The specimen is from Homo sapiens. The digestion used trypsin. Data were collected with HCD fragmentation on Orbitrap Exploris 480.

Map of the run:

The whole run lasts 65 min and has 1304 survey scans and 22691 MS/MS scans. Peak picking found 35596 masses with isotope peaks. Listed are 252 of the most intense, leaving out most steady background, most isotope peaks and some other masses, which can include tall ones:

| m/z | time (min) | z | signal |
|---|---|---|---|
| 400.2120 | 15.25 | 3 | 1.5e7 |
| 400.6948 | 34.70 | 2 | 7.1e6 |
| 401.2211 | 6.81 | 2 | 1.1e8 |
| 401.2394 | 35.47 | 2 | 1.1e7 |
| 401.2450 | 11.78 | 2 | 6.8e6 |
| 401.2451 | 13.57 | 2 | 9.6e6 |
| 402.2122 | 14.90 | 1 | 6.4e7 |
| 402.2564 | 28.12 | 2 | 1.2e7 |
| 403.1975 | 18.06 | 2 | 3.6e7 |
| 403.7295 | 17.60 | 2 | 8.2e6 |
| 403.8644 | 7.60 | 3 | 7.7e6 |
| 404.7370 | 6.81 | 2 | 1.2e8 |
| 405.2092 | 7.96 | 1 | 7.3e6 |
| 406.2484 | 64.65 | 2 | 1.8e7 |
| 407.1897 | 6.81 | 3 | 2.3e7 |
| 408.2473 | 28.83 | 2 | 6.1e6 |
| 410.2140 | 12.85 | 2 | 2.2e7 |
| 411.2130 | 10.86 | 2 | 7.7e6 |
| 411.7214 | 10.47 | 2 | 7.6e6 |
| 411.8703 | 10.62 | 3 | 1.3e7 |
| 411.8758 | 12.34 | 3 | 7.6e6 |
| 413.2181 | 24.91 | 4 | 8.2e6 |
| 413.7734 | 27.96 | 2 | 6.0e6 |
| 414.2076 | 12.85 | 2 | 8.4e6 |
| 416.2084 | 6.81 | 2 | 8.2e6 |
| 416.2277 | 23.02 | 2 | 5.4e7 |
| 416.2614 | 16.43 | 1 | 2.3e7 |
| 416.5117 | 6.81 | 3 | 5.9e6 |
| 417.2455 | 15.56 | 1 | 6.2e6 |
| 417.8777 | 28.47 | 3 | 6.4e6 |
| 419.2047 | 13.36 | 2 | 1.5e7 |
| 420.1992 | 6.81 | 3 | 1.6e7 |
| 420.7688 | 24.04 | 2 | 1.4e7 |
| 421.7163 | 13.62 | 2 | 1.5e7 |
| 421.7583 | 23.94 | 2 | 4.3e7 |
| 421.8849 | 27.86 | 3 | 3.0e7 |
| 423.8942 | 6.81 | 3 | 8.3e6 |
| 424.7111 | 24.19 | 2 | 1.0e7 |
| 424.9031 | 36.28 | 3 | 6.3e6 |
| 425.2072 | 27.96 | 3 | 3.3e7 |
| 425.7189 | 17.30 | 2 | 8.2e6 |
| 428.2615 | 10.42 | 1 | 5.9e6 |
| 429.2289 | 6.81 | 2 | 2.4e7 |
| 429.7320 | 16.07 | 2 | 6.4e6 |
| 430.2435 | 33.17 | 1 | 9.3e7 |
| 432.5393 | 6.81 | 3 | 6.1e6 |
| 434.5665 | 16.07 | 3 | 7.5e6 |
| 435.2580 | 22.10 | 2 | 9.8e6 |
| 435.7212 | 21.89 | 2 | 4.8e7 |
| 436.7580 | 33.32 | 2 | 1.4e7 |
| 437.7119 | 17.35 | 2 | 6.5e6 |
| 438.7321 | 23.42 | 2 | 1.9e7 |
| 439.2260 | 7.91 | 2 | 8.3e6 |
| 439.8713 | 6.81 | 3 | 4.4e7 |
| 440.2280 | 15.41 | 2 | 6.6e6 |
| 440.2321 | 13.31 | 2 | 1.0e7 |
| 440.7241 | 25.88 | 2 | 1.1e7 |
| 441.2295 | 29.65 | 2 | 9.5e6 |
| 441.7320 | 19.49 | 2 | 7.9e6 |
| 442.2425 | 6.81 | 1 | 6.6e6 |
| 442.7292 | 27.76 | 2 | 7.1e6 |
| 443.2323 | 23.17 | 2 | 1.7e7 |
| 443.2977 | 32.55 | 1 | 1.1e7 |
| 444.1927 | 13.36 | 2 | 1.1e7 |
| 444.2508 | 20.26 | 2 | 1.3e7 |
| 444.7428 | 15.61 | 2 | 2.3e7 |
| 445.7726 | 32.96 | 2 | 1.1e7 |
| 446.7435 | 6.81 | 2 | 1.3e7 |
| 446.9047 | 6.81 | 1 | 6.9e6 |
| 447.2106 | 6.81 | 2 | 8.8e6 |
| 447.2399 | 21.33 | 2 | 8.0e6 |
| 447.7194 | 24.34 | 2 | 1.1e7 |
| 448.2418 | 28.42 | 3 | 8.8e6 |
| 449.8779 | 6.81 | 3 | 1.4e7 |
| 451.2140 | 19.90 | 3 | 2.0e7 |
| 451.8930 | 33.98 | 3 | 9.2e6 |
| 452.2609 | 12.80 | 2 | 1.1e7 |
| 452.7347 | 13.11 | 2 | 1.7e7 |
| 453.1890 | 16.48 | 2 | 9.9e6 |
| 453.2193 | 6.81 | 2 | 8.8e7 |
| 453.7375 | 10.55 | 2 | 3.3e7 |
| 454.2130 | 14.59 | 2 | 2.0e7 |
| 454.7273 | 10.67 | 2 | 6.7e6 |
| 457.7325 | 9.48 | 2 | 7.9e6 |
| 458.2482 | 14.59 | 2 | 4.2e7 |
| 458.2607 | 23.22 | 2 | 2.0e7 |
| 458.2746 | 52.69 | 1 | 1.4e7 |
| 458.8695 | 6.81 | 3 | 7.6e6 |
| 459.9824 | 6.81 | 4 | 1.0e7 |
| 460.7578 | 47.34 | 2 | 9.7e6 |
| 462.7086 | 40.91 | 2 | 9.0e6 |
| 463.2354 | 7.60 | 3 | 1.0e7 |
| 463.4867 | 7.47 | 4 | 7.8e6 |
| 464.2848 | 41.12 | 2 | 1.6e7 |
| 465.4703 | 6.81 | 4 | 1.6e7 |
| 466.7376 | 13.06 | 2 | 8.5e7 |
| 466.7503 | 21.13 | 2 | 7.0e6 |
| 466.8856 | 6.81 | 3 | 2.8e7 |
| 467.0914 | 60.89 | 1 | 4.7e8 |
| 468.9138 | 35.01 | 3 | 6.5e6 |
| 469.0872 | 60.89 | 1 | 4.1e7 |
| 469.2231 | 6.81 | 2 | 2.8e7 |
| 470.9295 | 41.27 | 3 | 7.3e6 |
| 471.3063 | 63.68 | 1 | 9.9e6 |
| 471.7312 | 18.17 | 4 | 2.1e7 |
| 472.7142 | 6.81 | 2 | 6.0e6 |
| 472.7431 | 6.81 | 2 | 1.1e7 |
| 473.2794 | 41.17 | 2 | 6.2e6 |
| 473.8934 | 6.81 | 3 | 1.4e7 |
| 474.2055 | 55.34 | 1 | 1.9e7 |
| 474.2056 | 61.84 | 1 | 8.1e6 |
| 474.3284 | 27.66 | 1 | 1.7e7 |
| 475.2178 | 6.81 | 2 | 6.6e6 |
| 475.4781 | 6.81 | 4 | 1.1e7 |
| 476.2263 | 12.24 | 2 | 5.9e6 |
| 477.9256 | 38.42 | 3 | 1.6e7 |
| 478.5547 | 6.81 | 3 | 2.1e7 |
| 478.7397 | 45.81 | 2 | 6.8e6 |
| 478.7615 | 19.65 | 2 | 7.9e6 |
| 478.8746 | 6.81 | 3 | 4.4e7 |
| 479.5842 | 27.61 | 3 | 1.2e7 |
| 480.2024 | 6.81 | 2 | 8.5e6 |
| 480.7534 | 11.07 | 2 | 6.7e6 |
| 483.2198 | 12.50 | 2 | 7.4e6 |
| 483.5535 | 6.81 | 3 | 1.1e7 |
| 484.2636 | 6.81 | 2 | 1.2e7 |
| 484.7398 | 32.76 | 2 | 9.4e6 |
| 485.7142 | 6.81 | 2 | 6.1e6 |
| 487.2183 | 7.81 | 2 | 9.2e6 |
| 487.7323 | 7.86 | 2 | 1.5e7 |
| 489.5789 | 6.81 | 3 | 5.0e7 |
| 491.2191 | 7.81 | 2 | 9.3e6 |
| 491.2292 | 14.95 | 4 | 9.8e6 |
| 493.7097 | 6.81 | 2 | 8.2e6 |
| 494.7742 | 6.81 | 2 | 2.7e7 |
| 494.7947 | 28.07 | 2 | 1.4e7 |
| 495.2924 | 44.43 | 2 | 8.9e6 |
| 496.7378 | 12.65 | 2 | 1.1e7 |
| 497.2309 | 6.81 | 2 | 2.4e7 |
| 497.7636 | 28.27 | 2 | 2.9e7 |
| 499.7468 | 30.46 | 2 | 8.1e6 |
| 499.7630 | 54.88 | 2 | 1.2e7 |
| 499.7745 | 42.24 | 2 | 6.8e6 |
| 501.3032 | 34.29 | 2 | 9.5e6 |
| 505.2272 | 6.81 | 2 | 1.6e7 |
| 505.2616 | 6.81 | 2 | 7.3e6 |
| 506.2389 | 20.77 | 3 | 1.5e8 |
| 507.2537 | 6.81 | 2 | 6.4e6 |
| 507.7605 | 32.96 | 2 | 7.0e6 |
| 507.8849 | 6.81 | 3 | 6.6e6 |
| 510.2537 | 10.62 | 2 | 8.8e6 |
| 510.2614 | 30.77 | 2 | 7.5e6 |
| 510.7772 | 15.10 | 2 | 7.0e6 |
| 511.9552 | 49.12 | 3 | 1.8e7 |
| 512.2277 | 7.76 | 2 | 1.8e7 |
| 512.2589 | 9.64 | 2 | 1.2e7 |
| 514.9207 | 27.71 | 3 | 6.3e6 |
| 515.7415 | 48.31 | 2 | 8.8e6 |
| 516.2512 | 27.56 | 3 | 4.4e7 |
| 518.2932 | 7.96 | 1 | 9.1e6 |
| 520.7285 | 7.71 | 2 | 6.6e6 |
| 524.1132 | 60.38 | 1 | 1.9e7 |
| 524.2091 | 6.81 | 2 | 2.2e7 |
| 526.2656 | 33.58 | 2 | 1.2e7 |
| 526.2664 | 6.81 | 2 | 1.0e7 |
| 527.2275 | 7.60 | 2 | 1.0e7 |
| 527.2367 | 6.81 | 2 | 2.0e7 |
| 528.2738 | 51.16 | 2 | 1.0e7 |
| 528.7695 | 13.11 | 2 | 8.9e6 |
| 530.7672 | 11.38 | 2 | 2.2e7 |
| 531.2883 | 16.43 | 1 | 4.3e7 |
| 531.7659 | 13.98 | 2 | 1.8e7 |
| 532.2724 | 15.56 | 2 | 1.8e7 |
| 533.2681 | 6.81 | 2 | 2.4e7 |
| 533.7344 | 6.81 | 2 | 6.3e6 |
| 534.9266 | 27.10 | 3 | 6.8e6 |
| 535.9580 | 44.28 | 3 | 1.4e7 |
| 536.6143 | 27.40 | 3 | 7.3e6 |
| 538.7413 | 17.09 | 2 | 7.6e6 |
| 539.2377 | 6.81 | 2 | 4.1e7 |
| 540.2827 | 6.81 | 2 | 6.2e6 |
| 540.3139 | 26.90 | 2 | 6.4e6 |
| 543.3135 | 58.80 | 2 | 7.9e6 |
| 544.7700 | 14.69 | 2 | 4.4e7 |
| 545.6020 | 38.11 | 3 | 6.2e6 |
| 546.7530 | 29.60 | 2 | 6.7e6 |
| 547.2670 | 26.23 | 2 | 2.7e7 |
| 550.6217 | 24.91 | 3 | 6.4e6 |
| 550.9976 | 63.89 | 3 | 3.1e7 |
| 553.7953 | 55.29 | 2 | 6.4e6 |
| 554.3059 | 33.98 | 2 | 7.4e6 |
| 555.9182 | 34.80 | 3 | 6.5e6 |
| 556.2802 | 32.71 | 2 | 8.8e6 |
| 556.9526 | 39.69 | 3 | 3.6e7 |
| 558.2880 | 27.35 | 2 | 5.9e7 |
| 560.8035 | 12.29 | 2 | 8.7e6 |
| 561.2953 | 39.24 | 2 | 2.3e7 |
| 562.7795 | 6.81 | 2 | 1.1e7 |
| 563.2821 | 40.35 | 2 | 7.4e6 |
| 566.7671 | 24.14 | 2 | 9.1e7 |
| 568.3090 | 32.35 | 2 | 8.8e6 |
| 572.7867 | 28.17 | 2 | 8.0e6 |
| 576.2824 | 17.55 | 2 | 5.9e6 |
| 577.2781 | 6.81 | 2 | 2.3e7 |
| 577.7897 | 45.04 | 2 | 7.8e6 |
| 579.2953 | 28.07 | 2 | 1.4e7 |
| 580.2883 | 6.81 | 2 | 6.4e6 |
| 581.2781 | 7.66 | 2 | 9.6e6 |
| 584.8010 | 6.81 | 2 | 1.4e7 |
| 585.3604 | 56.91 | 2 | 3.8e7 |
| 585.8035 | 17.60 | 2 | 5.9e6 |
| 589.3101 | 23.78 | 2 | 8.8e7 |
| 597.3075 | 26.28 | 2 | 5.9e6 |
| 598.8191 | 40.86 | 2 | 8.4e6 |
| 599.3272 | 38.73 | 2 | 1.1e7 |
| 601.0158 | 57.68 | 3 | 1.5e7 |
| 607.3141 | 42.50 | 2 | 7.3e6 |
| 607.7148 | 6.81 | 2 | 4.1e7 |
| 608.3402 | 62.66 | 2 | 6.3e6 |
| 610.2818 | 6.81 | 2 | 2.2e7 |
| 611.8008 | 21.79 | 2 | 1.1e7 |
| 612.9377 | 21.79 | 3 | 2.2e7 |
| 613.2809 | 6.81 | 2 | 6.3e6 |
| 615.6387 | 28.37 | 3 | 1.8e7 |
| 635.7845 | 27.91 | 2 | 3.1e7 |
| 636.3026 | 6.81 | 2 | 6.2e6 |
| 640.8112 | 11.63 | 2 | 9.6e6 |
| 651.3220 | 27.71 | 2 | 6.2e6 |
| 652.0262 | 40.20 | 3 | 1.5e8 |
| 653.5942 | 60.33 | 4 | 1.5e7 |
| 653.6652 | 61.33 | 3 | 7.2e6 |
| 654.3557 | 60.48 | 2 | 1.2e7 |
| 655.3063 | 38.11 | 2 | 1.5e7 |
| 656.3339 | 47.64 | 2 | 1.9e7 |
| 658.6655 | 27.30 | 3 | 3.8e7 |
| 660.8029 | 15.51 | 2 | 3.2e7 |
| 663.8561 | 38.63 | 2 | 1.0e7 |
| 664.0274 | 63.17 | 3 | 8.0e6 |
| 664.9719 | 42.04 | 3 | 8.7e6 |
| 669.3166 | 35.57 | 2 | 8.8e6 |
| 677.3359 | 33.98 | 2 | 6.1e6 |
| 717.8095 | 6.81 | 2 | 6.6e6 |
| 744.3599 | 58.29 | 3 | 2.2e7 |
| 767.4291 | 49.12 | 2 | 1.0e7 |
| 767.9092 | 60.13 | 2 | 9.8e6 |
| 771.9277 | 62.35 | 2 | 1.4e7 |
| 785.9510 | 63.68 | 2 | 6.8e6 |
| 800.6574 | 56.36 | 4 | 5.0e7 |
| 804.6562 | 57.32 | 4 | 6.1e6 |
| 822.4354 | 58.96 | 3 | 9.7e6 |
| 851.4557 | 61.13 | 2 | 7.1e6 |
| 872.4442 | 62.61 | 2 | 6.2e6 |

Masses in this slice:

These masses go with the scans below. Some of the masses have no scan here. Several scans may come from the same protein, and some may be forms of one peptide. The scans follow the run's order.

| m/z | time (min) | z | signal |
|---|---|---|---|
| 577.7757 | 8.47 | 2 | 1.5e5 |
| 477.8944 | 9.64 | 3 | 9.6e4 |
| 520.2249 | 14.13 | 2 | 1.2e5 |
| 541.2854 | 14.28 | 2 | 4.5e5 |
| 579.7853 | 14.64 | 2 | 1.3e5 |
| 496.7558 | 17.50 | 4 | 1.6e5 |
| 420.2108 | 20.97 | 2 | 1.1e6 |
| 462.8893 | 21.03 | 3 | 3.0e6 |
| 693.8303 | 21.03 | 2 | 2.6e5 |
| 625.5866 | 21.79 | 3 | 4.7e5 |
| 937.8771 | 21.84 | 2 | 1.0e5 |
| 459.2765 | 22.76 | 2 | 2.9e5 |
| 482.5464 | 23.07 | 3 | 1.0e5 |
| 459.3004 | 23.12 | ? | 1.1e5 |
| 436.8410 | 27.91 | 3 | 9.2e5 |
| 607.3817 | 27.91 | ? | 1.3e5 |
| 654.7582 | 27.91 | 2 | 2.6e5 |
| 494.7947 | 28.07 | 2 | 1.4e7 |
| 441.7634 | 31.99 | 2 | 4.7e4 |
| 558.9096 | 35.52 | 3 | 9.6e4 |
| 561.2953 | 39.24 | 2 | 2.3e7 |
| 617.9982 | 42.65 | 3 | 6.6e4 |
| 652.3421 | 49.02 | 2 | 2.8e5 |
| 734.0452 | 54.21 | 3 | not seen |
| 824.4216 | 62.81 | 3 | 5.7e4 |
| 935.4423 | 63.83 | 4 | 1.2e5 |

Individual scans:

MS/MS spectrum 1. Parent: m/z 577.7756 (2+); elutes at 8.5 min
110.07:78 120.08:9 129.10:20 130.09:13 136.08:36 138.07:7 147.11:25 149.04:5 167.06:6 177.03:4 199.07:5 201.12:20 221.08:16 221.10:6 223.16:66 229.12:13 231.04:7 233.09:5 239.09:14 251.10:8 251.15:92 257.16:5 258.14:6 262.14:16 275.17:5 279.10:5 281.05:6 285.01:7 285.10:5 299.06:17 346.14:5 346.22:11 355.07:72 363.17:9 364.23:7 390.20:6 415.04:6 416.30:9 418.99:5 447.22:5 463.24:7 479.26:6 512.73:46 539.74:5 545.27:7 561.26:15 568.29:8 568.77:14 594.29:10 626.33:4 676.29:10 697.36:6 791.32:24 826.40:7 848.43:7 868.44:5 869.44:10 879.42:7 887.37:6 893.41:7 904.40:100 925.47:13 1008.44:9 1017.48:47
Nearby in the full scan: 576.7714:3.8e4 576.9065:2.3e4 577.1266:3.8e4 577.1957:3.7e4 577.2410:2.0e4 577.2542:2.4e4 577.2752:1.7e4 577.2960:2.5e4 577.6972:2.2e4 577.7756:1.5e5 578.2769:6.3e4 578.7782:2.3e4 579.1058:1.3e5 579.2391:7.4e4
Matched peaks:
ion	m/z
y1	147.11
y2	262.14
y3	390.20
y4	447.22
y5	561.26
y6	676.29
y7	791.32
y8	904.40
y9	1017.48
b2	251.15
b3	364.23
b4	479.26
b5	594.29
b8	893.41
b9	1008.44
y1-H2O	129.10
y1-NH3	130.09
y8-NH3	887.37
b3-H2O	346.22
a2	223.16
precursor-H2O²⁺	568.77
internal LD-CO	201.12
internal LD	229.12
imm H	110.07
Possible sequences:
1) HLLDDNGQDK (0.99)
Protein: Calpastatin (CAST, P20810)

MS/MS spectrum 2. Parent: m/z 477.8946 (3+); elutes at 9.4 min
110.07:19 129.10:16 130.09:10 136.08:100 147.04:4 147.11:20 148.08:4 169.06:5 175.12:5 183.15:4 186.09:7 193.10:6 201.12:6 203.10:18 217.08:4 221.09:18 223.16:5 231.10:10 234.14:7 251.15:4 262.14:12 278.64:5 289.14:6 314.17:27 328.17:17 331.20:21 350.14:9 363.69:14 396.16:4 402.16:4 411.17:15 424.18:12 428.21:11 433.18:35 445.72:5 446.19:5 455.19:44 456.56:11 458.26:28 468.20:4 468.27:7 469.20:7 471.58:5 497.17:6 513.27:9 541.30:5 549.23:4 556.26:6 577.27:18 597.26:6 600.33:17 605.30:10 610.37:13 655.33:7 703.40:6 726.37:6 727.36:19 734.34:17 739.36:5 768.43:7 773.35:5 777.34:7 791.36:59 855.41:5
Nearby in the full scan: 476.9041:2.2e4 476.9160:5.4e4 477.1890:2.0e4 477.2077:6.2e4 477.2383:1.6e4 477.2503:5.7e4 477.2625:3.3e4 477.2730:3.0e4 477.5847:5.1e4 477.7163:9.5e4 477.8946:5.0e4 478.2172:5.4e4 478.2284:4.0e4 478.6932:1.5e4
Matched peaks: nothing assigned
Possible sequences: no reliable match
Part of the spectrum fits: YGEM(+15.99)PVDK (2+), giving y1 147.11, b2 221.09, y2 262.14, b3 350.14, y4 458.26, b4 497.17, y5 605.30, y6 734.34, y7 791.36

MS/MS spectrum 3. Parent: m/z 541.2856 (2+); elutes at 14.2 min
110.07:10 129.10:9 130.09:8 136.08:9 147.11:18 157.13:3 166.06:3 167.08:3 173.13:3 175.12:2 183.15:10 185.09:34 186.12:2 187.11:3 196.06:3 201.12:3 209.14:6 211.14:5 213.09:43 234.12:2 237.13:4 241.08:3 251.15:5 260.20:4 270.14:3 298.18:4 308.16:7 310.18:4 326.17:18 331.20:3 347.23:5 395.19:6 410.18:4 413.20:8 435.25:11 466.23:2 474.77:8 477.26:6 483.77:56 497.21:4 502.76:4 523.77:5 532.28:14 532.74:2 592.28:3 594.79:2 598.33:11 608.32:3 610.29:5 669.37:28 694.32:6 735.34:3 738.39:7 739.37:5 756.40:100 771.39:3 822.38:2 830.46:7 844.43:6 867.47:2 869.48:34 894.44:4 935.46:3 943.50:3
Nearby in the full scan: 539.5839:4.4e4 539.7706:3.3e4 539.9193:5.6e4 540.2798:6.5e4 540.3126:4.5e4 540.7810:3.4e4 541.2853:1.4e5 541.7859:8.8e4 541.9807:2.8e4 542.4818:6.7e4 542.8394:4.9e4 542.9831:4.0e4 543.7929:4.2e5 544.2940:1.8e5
Matched peaks:
ion	m/z
y1	147.11
y2	260.20
y3	347.23
y5	598.33
y6	669.37
y7	756.40
y8	869.48
y8²⁺	435.25
y9²⁺	483.77
b2	213.09
b3	326.17
b4	413.20
b7	735.34
b8	822.38
b9	935.46
y1-H2O	129.10
y1-NH3	130.09
y7-H2O	738.39
y7-NH3	739.37
y9-H2O²⁺	474.77
b3-H2O	308.16
b4-H2O	395.19
b5-H2O	466.23
a2	185.09
a3	298.18
precursor-H2O²⁺	532.28
internal LS-CO	173.13
internal PL-CO	183.15
internal LS	201.12
internal PL	211.14
internal SANH	410.18
imm H	110.07
Possible sequences:
1) DPLSANHSLK (0.99)
Protein: Serine/threonine-protein kinase PAK 2 (PAK2, Q13177)

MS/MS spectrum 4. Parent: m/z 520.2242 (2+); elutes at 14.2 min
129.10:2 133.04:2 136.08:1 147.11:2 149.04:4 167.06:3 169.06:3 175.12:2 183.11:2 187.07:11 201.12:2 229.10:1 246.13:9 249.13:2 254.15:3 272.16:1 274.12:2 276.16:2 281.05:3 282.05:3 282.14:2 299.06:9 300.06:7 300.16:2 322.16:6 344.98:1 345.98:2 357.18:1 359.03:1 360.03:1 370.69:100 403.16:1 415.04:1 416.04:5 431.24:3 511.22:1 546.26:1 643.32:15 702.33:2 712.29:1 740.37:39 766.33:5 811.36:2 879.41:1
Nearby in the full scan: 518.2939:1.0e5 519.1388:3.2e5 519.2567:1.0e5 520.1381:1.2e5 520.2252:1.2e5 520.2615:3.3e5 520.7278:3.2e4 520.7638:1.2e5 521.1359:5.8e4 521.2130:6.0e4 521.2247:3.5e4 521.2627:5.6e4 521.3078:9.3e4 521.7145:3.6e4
Matched peaks:
ion	m/z
y1	147.11
y2	276.16
y6	766.33
y7	879.41
b2	274.12
b3	403.16
y1-H2O	129.10
y6-CH4SO	702.33
a1	133.04
a2	246.13
precursor-H2O²⁺	511.22
Possible sequences:
1) C(+57.02)LEM(+15.99)DVEK (0.90)
Protein: Serine/threonine-protein kinase PAK 2 (PAK2, Q13177) (or a close relative)
Probable second peptide in the scan: EGIPPDQQR (2+), giving y1 175.12, b2 187.07, b3 300.16, y3 431.24, y4 546.26, y5 643.32, y6 740.37

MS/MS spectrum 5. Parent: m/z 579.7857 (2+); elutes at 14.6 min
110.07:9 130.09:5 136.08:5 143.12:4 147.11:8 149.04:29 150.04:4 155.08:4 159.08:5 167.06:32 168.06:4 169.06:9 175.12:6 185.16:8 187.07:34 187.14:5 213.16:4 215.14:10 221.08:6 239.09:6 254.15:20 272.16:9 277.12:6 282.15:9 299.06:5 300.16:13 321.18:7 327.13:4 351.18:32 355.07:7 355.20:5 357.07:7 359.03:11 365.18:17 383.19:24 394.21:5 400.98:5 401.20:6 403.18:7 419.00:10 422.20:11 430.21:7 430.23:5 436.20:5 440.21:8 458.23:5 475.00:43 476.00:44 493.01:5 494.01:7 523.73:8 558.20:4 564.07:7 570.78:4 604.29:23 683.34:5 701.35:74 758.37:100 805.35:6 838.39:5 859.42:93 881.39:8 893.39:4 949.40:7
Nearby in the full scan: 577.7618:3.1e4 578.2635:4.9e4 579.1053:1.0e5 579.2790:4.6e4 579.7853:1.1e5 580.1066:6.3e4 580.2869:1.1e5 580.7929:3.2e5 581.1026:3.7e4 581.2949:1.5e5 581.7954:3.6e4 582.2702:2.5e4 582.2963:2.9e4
Matched peaks:
ion	m/z
y1	147.11
y3	321.18
y4	436.20
y6	604.29
y7	701.35
y7²⁺	351.18
y8	758.37
y9	859.42
y9²⁺	430.21
b2	187.07
b3	300.16
b4	401.20
b5	458.23
b9	838.39
y1-NH3	130.09
y7-H2O	683.34
b2-H2O	169.06
b3-H2O	282.15
b4-H2O	383.19
b5-H2O	440.21
a2	159.08
a3	272.16
a5	430.23
precursor-H2O²⁺	570.78
internal GP	155.08
internal IT-CO	187.14
internal IT	215.14
Possible sequences:
1) EGITGPPADSSK (0.99)
Protein: Calpastatin (CAST, P20810)

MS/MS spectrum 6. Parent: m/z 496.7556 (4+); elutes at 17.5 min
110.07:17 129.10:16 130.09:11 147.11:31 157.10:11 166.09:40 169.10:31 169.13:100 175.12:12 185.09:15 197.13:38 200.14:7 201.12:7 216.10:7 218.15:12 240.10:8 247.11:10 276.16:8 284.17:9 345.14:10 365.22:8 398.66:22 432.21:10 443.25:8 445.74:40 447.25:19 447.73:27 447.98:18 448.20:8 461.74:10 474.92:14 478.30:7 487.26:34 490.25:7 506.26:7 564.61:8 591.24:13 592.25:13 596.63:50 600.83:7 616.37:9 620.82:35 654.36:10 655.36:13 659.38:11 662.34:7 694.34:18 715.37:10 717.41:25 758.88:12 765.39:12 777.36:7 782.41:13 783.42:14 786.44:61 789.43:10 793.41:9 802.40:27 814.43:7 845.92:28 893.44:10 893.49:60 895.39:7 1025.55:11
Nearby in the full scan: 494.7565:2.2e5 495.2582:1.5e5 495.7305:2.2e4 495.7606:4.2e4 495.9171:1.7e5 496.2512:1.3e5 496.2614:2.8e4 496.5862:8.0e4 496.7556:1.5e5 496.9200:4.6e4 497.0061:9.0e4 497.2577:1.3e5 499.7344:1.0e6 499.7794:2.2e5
Matched peaks:
ion	m/z
y1	175.12
y6	659.38
y8	893.49
y8²⁺	447.25
y11²⁺	600.83
y14²⁺	715.37
y15²⁺	758.88
y15³⁺	506.26
y16²⁺	802.40
y17²⁺	845.92
y18³⁺	596.63
y18⁴⁺	447.73
b2	197.13
a2	169.13
imm H	110.07
y18⁴⁺ iso1	447.98
Possible sequences:
1) PVPSSSGGDAHVPHGSQVIR (0.90)
Protein: Presequence protease, mitochondrial (PITRM1, Q5JRX3)

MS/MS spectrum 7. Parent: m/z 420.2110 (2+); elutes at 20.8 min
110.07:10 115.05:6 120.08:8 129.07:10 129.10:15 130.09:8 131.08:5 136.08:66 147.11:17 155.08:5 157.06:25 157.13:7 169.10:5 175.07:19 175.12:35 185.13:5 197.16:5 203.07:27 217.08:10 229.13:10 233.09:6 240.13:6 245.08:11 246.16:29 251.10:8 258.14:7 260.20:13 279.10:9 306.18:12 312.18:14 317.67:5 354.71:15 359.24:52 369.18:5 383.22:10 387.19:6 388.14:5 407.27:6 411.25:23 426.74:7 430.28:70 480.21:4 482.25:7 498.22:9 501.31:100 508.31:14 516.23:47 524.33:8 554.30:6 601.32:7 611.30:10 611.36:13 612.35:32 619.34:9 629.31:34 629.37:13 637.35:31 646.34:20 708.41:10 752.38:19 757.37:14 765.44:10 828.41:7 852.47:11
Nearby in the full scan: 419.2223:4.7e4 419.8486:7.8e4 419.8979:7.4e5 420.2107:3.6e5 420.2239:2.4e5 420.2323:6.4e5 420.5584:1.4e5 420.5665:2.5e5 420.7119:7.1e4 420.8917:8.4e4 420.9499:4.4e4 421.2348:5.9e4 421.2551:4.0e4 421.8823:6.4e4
Matched peaks:
ion	m/z
y1	147.11
y2	260.20
y3	407.27
y4	508.31
y5	637.35
y6	752.38
b2	203.07
y1-H2O	129.10
y1-NH3	130.09
y5-H2O	619.34
a2	175.07
imm F	120.08
Possible sequences:
1) SDETFLK (0.99)
Protein: Transmembrane glycoprotein NMB (GPNMB, Q14956)

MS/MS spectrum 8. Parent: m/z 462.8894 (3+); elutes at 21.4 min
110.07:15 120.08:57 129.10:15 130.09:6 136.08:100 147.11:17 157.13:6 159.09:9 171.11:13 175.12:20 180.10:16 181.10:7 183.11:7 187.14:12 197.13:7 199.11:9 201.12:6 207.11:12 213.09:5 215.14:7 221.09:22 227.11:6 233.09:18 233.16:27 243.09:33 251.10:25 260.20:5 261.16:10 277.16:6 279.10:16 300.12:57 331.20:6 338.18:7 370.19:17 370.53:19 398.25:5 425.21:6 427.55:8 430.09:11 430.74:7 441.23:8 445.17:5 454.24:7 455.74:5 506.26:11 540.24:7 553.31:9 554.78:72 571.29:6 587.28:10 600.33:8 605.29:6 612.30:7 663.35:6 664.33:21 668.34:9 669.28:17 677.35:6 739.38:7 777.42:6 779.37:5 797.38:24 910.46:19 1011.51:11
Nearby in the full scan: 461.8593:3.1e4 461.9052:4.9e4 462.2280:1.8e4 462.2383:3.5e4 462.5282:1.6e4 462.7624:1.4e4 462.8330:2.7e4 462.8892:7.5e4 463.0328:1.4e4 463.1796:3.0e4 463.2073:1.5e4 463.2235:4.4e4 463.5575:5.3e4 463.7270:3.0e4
Matched peaks:
ion	m/z
y1	147.11
y4	553.31
y4²⁺	277.16
y5	668.34
y6	797.38
y7	910.46
y7²⁺	455.74
y8	1011.51
y8²⁺	506.26
y9²⁺	554.78
y9³⁺	370.19
y10²⁺	612.30
b2	279.10
y1-H2O	129.10
y1-NH3	130.09
y6-H2O	779.37
a2	251.10
internal PTIE	441.23
imm Y	136.08
y9³⁺ iso1	370.53
Possible sequences:
1) YDPTIEDSYRK (0.99)
Protein: Ras-related protein Rap-1b (RAP1B, P61224) (or a close relative)

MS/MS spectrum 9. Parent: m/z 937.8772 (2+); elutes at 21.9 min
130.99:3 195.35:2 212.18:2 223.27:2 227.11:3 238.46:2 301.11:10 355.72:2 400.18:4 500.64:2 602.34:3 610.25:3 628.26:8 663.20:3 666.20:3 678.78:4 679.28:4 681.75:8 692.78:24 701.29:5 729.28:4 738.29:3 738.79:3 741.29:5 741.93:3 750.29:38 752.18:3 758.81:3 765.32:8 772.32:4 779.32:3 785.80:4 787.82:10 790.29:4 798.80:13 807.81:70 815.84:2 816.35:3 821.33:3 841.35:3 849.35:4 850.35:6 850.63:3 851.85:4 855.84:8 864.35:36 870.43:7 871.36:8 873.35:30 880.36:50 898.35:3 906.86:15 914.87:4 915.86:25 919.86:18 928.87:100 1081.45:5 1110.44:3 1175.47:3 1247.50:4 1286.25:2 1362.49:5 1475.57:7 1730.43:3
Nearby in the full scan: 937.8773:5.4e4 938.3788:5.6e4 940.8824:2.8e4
Matched peaks:
ion	m/z
y5	628.26
y6	765.32
y9	1081.45
y11	1362.49
y11²⁺	681.75
y12	1475.57
y12²⁺	738.29
y13²⁺	787.82
y14²⁺	851.85
y15²⁺	880.36
b3	301.11
b4	400.18
b10	1110.44
b11	1247.50
b12²⁺	692.78
b13²⁺	750.29
b14²⁺	807.81
b15²⁺	864.35
y5-H2O	610.25
y12-H2O²⁺	729.28
y15-H2O²⁺	871.36
b13-H2O²⁺	741.29
b14-H2O²⁺	798.80
b15-NH3²⁺	855.84
precursor-H2O²⁺	928.87
y12²⁺ iso1	738.79
Possible sequences:
1) DGQVINETSQHHDDLE with a calcium ion in place of two protons (+37.947 Da); the site is not settled (0.90)
Protein: Vimentin (VIM, P08670)

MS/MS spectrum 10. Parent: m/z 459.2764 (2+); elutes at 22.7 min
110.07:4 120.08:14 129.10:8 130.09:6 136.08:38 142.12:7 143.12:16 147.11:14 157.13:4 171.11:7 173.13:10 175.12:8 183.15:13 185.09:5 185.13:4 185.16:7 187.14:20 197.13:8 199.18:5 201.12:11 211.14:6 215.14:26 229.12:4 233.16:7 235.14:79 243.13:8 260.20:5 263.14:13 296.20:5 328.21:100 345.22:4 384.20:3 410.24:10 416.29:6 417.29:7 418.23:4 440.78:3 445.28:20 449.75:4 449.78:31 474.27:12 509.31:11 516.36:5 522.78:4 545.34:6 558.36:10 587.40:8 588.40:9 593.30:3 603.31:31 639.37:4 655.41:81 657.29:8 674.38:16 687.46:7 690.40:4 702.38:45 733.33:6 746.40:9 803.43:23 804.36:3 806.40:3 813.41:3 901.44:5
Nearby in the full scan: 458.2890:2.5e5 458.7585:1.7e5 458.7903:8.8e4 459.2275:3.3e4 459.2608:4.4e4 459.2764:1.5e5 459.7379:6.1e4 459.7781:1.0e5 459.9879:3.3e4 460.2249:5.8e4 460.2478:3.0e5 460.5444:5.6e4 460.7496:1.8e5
Matched peaks:
ion	m/z
y1	147.11
y4	445.28
y5	558.36
y6	655.41
y6²⁺	328.21
b2	263.14
y1-H2O	129.10
y1-NH3	130.09
a2	235.14
internal IA-CO	157.13
internal PI-CO	183.15
internal IA	185.13
internal VP	197.13
internal PI	211.14
internal PIAQ	410.24
internal PIAQV	509.31
imm Y	136.08
Possible sequences:
1) YVPIAQVK (0.95)
Protein: Transmembrane glycoprotein NMB (GPNMB, Q14956)

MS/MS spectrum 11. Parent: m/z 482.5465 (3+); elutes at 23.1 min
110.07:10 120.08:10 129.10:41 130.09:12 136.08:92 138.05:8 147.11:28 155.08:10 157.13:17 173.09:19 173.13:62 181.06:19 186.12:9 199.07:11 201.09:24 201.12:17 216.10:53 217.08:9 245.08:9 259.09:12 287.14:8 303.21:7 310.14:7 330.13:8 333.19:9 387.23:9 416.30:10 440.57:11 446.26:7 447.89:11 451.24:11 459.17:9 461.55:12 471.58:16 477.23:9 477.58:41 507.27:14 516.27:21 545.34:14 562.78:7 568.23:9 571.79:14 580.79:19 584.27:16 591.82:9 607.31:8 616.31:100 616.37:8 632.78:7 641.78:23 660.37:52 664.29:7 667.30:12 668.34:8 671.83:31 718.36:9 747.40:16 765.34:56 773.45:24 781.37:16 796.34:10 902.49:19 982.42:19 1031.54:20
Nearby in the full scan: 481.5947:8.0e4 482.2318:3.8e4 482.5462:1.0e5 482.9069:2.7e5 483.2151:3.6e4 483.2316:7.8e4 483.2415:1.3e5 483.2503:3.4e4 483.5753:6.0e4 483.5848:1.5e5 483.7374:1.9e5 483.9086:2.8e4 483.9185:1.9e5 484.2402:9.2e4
Matched peaks:
ion	m/z
y1	147.11
y2	310.14
y4	568.23
y5	667.30
y6	796.34
y7	982.42
y9²⁺	584.27
y10²⁺	641.78
y1-H2O	129.10
y1-NH3	130.09
y10-H2O²⁺	632.78
imm Y	136.08
Possible sequences:
1) YDGKWEVEEM(+31.99)K (0.75)
Protein: Calnexin (CANX, P27824), if the peptide is right

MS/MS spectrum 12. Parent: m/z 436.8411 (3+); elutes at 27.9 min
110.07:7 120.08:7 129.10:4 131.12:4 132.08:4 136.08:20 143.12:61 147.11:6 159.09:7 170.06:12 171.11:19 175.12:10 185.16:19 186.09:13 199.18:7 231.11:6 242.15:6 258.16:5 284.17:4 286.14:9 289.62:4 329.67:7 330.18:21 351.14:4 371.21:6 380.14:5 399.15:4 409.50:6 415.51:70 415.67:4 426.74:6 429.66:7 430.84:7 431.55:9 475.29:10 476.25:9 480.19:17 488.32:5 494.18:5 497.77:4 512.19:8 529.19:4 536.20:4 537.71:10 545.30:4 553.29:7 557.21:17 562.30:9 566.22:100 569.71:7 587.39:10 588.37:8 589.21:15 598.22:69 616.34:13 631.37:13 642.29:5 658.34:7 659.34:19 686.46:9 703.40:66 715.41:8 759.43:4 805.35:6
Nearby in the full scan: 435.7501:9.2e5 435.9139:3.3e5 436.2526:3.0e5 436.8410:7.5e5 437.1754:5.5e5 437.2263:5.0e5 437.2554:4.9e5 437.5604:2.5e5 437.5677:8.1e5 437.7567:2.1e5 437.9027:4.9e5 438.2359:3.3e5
Matched peaks:
ion	m/z
y1	175.12
y7²⁺	512.19
y8²⁺	569.71
y8³⁺	380.14
y9²⁺	598.22
y9³⁺	399.15
b2	171.11
b3	286.14
y2-CH4SO	258.16
y7-CH4SO²⁺	480.19
y8-CH4SO²⁺	537.71
y9-CH4SO²⁺	566.22
y9-H2O²⁺	589.21
a2	143.12
precursor-CH4SO³⁺	415.51
precursor-H2O³⁺	430.84
imm Y	136.08
Possible sequences:
1) LGDLYEEEM(+15.99)R + a calcium ion in place of two protons (+37.947 Da) (site open) (0.90)
Protein: Vimentin (VIM, P08670)

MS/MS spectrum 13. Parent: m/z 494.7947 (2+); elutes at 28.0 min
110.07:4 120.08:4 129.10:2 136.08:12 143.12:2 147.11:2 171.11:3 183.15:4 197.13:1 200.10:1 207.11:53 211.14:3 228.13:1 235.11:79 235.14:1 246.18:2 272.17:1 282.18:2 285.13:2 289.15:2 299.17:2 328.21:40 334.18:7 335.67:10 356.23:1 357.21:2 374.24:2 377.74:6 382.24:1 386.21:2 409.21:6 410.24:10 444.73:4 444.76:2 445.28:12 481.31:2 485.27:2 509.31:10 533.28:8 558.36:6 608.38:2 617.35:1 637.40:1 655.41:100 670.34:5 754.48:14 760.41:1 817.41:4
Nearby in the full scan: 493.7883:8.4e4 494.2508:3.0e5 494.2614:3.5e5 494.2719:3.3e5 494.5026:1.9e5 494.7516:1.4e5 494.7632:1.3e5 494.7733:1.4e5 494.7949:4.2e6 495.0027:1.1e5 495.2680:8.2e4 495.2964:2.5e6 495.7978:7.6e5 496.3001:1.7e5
Compared with scan 10, this peptide measures about 71.04 Da heavier. The peaks in common include scan 10's y1, y4, y5, y6 and y6²⁺. Moved by the same mass: scan 10's b2 to 334.18 (b3 here).
Matched peaks:
ion	m/z
y1	147.11
y2	246.18
y3	374.24
y4	445.28
y5	558.36
y6	655.41
y6²⁺	328.21
y7	754.48
y7²⁺	377.74
b2	235.11
b3	334.18
y1-H2O	129.10
y3-H2O	356.23
y3-NH3	357.21
a2	207.11
internal PI-CO	183.15
internal VP	197.13
internal AQ	200.10
internal PI	211.14
internal QV	228.13
internal PIA	282.18
internal AQV	299.17
internal PIAQ	410.24
internal PIAQV	509.31
imm Y	136.08
Possible sequences:
1) AYVPIAQVK (0.99)
Protein: Transmembrane glycoprotein NMB (GPNMB, Q14956)

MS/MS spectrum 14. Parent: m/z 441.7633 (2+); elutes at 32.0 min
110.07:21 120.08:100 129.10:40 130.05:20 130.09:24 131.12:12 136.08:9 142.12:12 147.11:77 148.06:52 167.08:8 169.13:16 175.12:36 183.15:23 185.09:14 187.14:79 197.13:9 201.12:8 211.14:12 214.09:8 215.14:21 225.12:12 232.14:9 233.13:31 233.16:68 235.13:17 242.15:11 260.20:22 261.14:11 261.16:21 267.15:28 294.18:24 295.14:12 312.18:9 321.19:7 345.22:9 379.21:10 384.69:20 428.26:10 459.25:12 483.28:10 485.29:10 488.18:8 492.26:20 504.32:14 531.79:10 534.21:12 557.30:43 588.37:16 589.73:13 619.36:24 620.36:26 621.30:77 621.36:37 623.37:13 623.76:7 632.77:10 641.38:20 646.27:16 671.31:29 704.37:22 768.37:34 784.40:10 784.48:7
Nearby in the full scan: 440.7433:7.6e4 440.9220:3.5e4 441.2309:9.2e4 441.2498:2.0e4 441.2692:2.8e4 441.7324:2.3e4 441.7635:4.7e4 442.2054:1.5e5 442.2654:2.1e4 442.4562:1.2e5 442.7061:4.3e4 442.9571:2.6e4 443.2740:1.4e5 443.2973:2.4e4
Matched peaks:
ion	m/z
y1	147.11
y2	260.20
y4	504.32
y5	641.38
y5²⁺	321.19
b2	242.15
b3	379.21
y1-H2O	129.10
y1-NH3	130.09
b2-NH3	225.12
imm H	110.07
imm F	120.08
Possible sequences:
1) LQHPFLK (0.85)
Protein: Serine/threonine-protein kinase PAK 2 (PAK2, Q13177) (or a close relative)

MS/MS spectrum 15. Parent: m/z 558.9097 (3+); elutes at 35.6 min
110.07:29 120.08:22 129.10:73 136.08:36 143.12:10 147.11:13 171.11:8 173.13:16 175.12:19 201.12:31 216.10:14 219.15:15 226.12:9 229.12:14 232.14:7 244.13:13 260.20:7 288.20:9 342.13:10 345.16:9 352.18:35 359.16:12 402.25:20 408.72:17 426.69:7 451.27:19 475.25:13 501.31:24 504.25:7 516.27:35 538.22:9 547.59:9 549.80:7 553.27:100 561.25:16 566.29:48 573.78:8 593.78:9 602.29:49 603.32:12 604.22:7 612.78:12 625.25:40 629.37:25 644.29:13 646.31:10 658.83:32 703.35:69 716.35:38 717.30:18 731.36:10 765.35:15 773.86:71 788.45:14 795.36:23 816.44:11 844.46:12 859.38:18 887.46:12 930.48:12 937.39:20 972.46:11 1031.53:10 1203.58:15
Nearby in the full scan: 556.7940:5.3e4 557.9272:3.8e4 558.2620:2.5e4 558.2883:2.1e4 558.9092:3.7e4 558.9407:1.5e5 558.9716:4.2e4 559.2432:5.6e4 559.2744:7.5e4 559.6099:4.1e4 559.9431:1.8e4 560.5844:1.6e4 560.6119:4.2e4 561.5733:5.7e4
Matched peaks:
ion	m/z
y1	147.11
y4	538.22
y5	625.25
y7	795.36
b5	604.22
b6	717.30
b6²⁺	359.16
b8	937.39
y1-H2O	129.10
y5-CH4SO	561.25
y7-CH4SO	731.36
imm H	110.07
imm F	120.08
imm Y	136.08
Possible sequences:
1) GM(+15.99)DHFLYGLSDEM(+15.99)K (0.99)
Protein: Presequence protease, mitochondrial (PITRM1, Q5JRX3)
Probable second peptide in the scan: KDDLGDTNLHDYLR (3+), giving y1 175.12, b2 244.13, y2 288.20, y3 451.27, y4 566.29, b6 644.29, y5 703.35, y6 816.44, b8 859.38, y7 930.48, b9 972.46, y8 1031.53, y10 1203.58

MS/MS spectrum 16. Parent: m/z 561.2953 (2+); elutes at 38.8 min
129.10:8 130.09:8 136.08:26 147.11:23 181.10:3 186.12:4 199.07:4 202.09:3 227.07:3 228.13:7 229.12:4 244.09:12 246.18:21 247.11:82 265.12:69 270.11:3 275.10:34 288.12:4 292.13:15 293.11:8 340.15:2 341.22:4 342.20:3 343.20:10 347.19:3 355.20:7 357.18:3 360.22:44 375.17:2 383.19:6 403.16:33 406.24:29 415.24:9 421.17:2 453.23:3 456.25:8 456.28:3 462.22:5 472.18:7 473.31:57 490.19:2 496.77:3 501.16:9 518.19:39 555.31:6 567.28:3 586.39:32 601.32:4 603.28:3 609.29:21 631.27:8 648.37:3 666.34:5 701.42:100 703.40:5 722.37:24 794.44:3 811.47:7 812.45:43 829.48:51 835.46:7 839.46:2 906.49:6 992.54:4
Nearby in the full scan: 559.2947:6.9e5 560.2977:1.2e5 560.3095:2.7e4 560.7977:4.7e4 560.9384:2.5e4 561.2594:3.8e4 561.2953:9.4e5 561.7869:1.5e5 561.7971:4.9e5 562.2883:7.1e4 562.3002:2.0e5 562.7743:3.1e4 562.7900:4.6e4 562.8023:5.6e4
Matched peaks:
ion	m/z
y1	147.11
y2	246.18
y3	360.22
y4	473.31
y5	586.39
y6	701.42
y7	829.48
y7²⁺	415.24
y8	992.54
y8²⁺	496.77
b2	293.11
b3	421.17
y1-H2O	129.10
y1-NH3	130.09
y3-NH3	343.20
y4-NH3	456.28
y7-H2O	811.47
y7-NH3	812.45
y7-H2O²⁺	406.24
b2-H2O	275.10
b3-H2O	403.16
b4-H2O	518.19
b5-H2O	631.27
a2	265.12
internal LN	228.13
internal DL	229.12
internal QD	244.09
internal YQ	292.13
internal LLN	341.22
internal DLL	342.20
internal QDL	357.18
internal DLLN	456.25
imm Y	136.08
Possible sequences:
1) EYQDLLNVK (0.99)
Protein: Vimentin (VIM, P08670) (or a close relative)

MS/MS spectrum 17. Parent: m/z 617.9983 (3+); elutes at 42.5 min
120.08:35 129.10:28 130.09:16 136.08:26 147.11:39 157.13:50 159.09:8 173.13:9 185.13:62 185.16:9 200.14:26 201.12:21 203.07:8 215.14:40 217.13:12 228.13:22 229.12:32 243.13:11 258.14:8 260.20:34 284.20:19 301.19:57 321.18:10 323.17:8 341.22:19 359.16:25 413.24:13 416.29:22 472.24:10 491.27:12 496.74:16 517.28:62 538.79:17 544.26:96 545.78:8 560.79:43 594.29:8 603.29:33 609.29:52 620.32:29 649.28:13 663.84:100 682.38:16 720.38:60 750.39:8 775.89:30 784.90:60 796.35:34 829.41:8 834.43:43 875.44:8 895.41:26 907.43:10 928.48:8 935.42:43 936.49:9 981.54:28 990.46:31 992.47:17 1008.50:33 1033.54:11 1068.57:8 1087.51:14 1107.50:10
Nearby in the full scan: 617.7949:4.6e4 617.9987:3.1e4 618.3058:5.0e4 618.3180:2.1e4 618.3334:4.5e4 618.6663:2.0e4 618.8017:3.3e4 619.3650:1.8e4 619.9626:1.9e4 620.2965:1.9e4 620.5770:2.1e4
Matched peaks:
ion	m/z
y1	147.11
y2	260.20
y9	981.54
y9²⁺	491.27
y10	1068.57
y12²⁺	620.32
y13²⁺	663.84
y14²⁺	720.38
y15²⁺	784.90
y16²⁺	834.43
b2	185.13
b3	284.20
b4	413.24
y1-H2O	129.10
y1-NH3	130.09
y4-NH3²⁺	215.14
y15-H2O²⁺	775.89
a2	157.13
internal LSG	258.14
Possible sequences:
1) ALVELSGNSPHDVSSVLK (0.99)
Protein: GEM-interacting protein (GMIP, Q9P107)

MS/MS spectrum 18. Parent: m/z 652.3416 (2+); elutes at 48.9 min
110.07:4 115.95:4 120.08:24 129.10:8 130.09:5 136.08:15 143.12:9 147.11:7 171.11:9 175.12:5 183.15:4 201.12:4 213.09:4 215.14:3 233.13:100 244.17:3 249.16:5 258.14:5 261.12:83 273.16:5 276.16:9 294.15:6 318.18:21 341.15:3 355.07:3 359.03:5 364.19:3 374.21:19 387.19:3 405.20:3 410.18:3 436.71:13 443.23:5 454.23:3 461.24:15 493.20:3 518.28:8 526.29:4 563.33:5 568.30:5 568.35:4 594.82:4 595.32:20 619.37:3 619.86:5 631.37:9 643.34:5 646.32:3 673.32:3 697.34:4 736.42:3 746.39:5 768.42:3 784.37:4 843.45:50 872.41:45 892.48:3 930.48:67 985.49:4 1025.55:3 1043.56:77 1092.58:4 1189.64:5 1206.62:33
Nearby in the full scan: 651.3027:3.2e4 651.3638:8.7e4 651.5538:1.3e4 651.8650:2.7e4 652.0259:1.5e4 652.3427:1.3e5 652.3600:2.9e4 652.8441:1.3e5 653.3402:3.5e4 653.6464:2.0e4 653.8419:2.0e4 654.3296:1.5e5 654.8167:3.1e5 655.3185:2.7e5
Matched peaks:
ion	m/z
y1	147.11
y2	276.16
y3	405.20
y4	518.28
y5	631.37
y6	746.39
y7	843.45
y8	930.48
y9	1043.56
y10	1206.62
b2	261.12
b3	374.21
b4	461.24
b6	673.32
y1-H2O	129.10
y1-NH3	130.09
y2-H2O	258.14
y3-H2O	387.19
y9-H2O	1025.55
b4-H2O	443.23
a2	233.13
precursor-H2O²⁺	643.34
internal LS	201.12
internal PD	213.09
internal YLS	364.19
internal PDILE	568.30
internal PDILEE	697.34
imm Y	136.08
Possible sequences:
1) PYLSPDILEEK (0.99)
Protein: Atlastin-3 (ATL3, Q6DD88)

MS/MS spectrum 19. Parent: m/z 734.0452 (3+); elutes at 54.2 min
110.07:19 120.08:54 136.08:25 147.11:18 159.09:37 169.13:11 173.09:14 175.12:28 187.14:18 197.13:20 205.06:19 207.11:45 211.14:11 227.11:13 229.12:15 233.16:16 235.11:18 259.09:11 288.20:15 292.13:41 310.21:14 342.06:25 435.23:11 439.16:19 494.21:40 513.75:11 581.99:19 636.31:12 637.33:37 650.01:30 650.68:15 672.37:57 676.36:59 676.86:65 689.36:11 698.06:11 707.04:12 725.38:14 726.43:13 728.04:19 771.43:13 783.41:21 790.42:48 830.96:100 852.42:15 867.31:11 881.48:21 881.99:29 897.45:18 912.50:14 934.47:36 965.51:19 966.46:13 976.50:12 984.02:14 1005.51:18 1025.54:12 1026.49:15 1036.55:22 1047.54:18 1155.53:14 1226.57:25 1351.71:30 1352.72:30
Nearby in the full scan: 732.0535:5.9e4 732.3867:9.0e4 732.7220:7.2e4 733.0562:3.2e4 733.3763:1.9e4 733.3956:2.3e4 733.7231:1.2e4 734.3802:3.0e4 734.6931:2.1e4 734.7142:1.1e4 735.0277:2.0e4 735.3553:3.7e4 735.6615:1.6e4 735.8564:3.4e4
Matched peaks:
ion	m/z
y1	175.12
y6	672.37
y7	771.43
y9	965.51
y10	1036.55
y13	1351.71
y13²⁺	676.36
y16²⁺	830.96
y17²⁺	881.48
b2	235.11
b3	292.13
b4	439.16
a2	207.11
precursor-H2O³⁺	728.04
internal PVL	310.21
imm H	110.07
imm F	120.08
y13²⁺ iso1	676.86
y17²⁺ iso1	881.99
y13 iso1	1352.72
Possible sequences:
1) SFGM(+15.99)TPVLPAFAGHVPEAVTR (0.99)
Protein: Alpha-N-acetylglucosaminidase (NAGLU, P54802)

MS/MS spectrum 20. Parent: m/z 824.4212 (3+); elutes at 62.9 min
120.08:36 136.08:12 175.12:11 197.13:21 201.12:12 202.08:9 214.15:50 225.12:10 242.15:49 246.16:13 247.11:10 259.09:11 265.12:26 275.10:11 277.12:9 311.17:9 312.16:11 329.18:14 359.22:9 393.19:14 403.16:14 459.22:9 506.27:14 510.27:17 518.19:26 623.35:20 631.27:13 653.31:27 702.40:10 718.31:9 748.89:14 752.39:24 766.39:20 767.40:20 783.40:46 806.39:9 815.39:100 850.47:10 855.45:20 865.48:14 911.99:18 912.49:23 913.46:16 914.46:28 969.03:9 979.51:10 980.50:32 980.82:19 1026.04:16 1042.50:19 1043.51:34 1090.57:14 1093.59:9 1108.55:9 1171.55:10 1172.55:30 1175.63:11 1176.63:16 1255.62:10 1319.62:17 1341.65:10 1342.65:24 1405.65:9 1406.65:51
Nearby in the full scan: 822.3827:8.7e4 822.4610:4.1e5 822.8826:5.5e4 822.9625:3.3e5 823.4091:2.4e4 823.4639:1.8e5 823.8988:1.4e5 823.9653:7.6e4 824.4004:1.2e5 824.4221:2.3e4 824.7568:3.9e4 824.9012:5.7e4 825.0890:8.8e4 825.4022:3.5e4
Matched peaks:
ion	m/z
y1	175.12
y4	510.27
y5	623.35
y6	752.39
y7	865.48
y8	980.50
y9	1093.59
y12²⁺	748.89
y14²⁺	855.45
y15²⁺	911.99
y17²⁺	1026.04
b2-H2O	275.10
b3-H2O	403.16
b4-H2O	518.19
b5-H2O	631.27
a2	265.12
imm Y	136.08
y15²⁺ iso1	912.49
Possible sequences:
1) EYQDLLNVK(+57.02)M(+15.99)ALDIEIATYR (0.75)
Protein: Vimentin (VIM, P08670), if the peptide is right

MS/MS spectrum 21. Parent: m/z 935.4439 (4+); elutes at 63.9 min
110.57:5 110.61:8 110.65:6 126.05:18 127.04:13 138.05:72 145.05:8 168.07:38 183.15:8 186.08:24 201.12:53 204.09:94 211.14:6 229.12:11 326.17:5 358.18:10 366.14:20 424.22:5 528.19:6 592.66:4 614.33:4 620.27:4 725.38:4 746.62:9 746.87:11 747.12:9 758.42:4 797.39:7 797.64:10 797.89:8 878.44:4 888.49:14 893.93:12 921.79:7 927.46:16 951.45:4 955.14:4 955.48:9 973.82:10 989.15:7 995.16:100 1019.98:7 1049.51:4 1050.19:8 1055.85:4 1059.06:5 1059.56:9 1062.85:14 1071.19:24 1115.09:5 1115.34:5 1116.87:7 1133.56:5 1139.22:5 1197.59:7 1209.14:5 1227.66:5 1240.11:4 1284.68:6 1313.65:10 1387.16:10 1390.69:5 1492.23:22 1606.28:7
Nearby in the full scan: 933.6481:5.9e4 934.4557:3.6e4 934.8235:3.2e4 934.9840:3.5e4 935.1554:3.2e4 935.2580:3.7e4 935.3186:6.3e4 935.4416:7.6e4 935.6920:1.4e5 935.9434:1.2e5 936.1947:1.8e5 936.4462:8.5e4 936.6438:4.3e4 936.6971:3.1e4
Matched peaks: nothing assigned
Possible sequences: no peptide assigned

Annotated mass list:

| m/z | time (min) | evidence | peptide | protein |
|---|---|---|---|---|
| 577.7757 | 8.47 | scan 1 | HLLDDNGQDK | CAST |
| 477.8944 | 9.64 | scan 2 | unknown | - |
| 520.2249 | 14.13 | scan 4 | C(+57.02)LEM(+15.99)DVEK | PAK2 (or a close relative) |
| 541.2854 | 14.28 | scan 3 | DPLSANHSLK | PAK2 |
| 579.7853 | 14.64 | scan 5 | EGITGPPADSSK | CAST |
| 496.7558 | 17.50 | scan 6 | PVPSSSGGDAHVPHGSQVIR | PITRM1 |
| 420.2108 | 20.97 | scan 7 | SDETFLK | GPNMB |
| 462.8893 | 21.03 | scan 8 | YDPTIEDSYRK | RAP1B (or a close relative) |
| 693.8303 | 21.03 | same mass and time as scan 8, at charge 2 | YDPTIEDSYRK | RAP1B (or a close relative) |
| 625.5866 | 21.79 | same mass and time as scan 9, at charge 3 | DGQVINETSQHHDDLE + a calcium ion in place of two protons (+37.947 Da) (site open) | VIM |
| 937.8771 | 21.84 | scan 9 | DGQVINETSQHHDDLE and a calcium ion in place of two protons (+37.947 Da), position not fixed by the fragments | VIM |
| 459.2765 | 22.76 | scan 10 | YVPIAQVK | GPNMB |
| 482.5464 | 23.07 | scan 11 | YDGKWEVEEM(+31.99)K (uncertain) | CANX, if the peptide is right |
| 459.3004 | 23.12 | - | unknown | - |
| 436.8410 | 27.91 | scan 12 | LGDLYEEEM(+15.99)R + a calcium ion in place of two protons (+37.947 Da) (site open) | VIM |
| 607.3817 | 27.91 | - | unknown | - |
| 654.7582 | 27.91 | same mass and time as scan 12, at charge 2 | LGDLYEEEM(+15.99)R with a calcium ion in place of two protons (+37.947 Da); the site is not settled | VIM |
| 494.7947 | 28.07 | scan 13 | AYVPIAQVK | GPNMB |
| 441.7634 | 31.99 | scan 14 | LQHPFLK | PAK2 (or a close relative) |
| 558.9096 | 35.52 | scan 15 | GM(+15.99)DHFLYGLSDEM(+15.99)K | PITRM1 |
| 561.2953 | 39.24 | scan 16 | EYQDLLNVK | VIM (or a close relative) |
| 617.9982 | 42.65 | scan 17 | ALVELSGNSPHDVSSVLK | GMIP |
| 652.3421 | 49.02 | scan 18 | PYLSPDILEEK | ATL3 |
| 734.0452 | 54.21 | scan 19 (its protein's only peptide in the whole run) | SFGM(+15.99)TPVLPAFAGHVPEAVTR | NAGLU (rests on one peptide) |
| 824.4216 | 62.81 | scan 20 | EYQDLLNVK(+57.02)M(+15.99)ALDIEIATYR (uncertain) | VIM, if the peptide is right |
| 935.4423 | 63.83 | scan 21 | unknown | - |

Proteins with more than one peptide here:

- Scans 1 and 5: 2 peptides of Calpastatin (CAST, P20810). These scans cover residues 213-224 and 620-629 of its 708 residues.
- Scans 3, 4 and 14: 3 peptides of Serine/threonine-protein kinase PAK 2 (PAK2, Q13177). These scans cover residues 29-38, 480-487 and 495-501 of its 524 residues. 2 of the peptides could also come from a close relative.
- Scans 6 and 15: 2 peptides of Presequence protease, mitochondrial (PITRM1, Q5JRX3). These scans cover residues 821-840 and 973-986 of its 1037 residues.
- Scans 7, 10 and 13: 3 peptides of Transmembrane glycoprotein NMB (GPNMB, Q14956). These scans cover residues 219-227 and 251-257 of its 572 residues.
- Scans 9, 12 and 16: 3 peptides of Vimentin (VIM, P08670). These scans cover residues 146-155, 382-390 and 451-466 of its 466 residues. 1 of the peptides could also come from a close relative. Scan 20 may belong here too.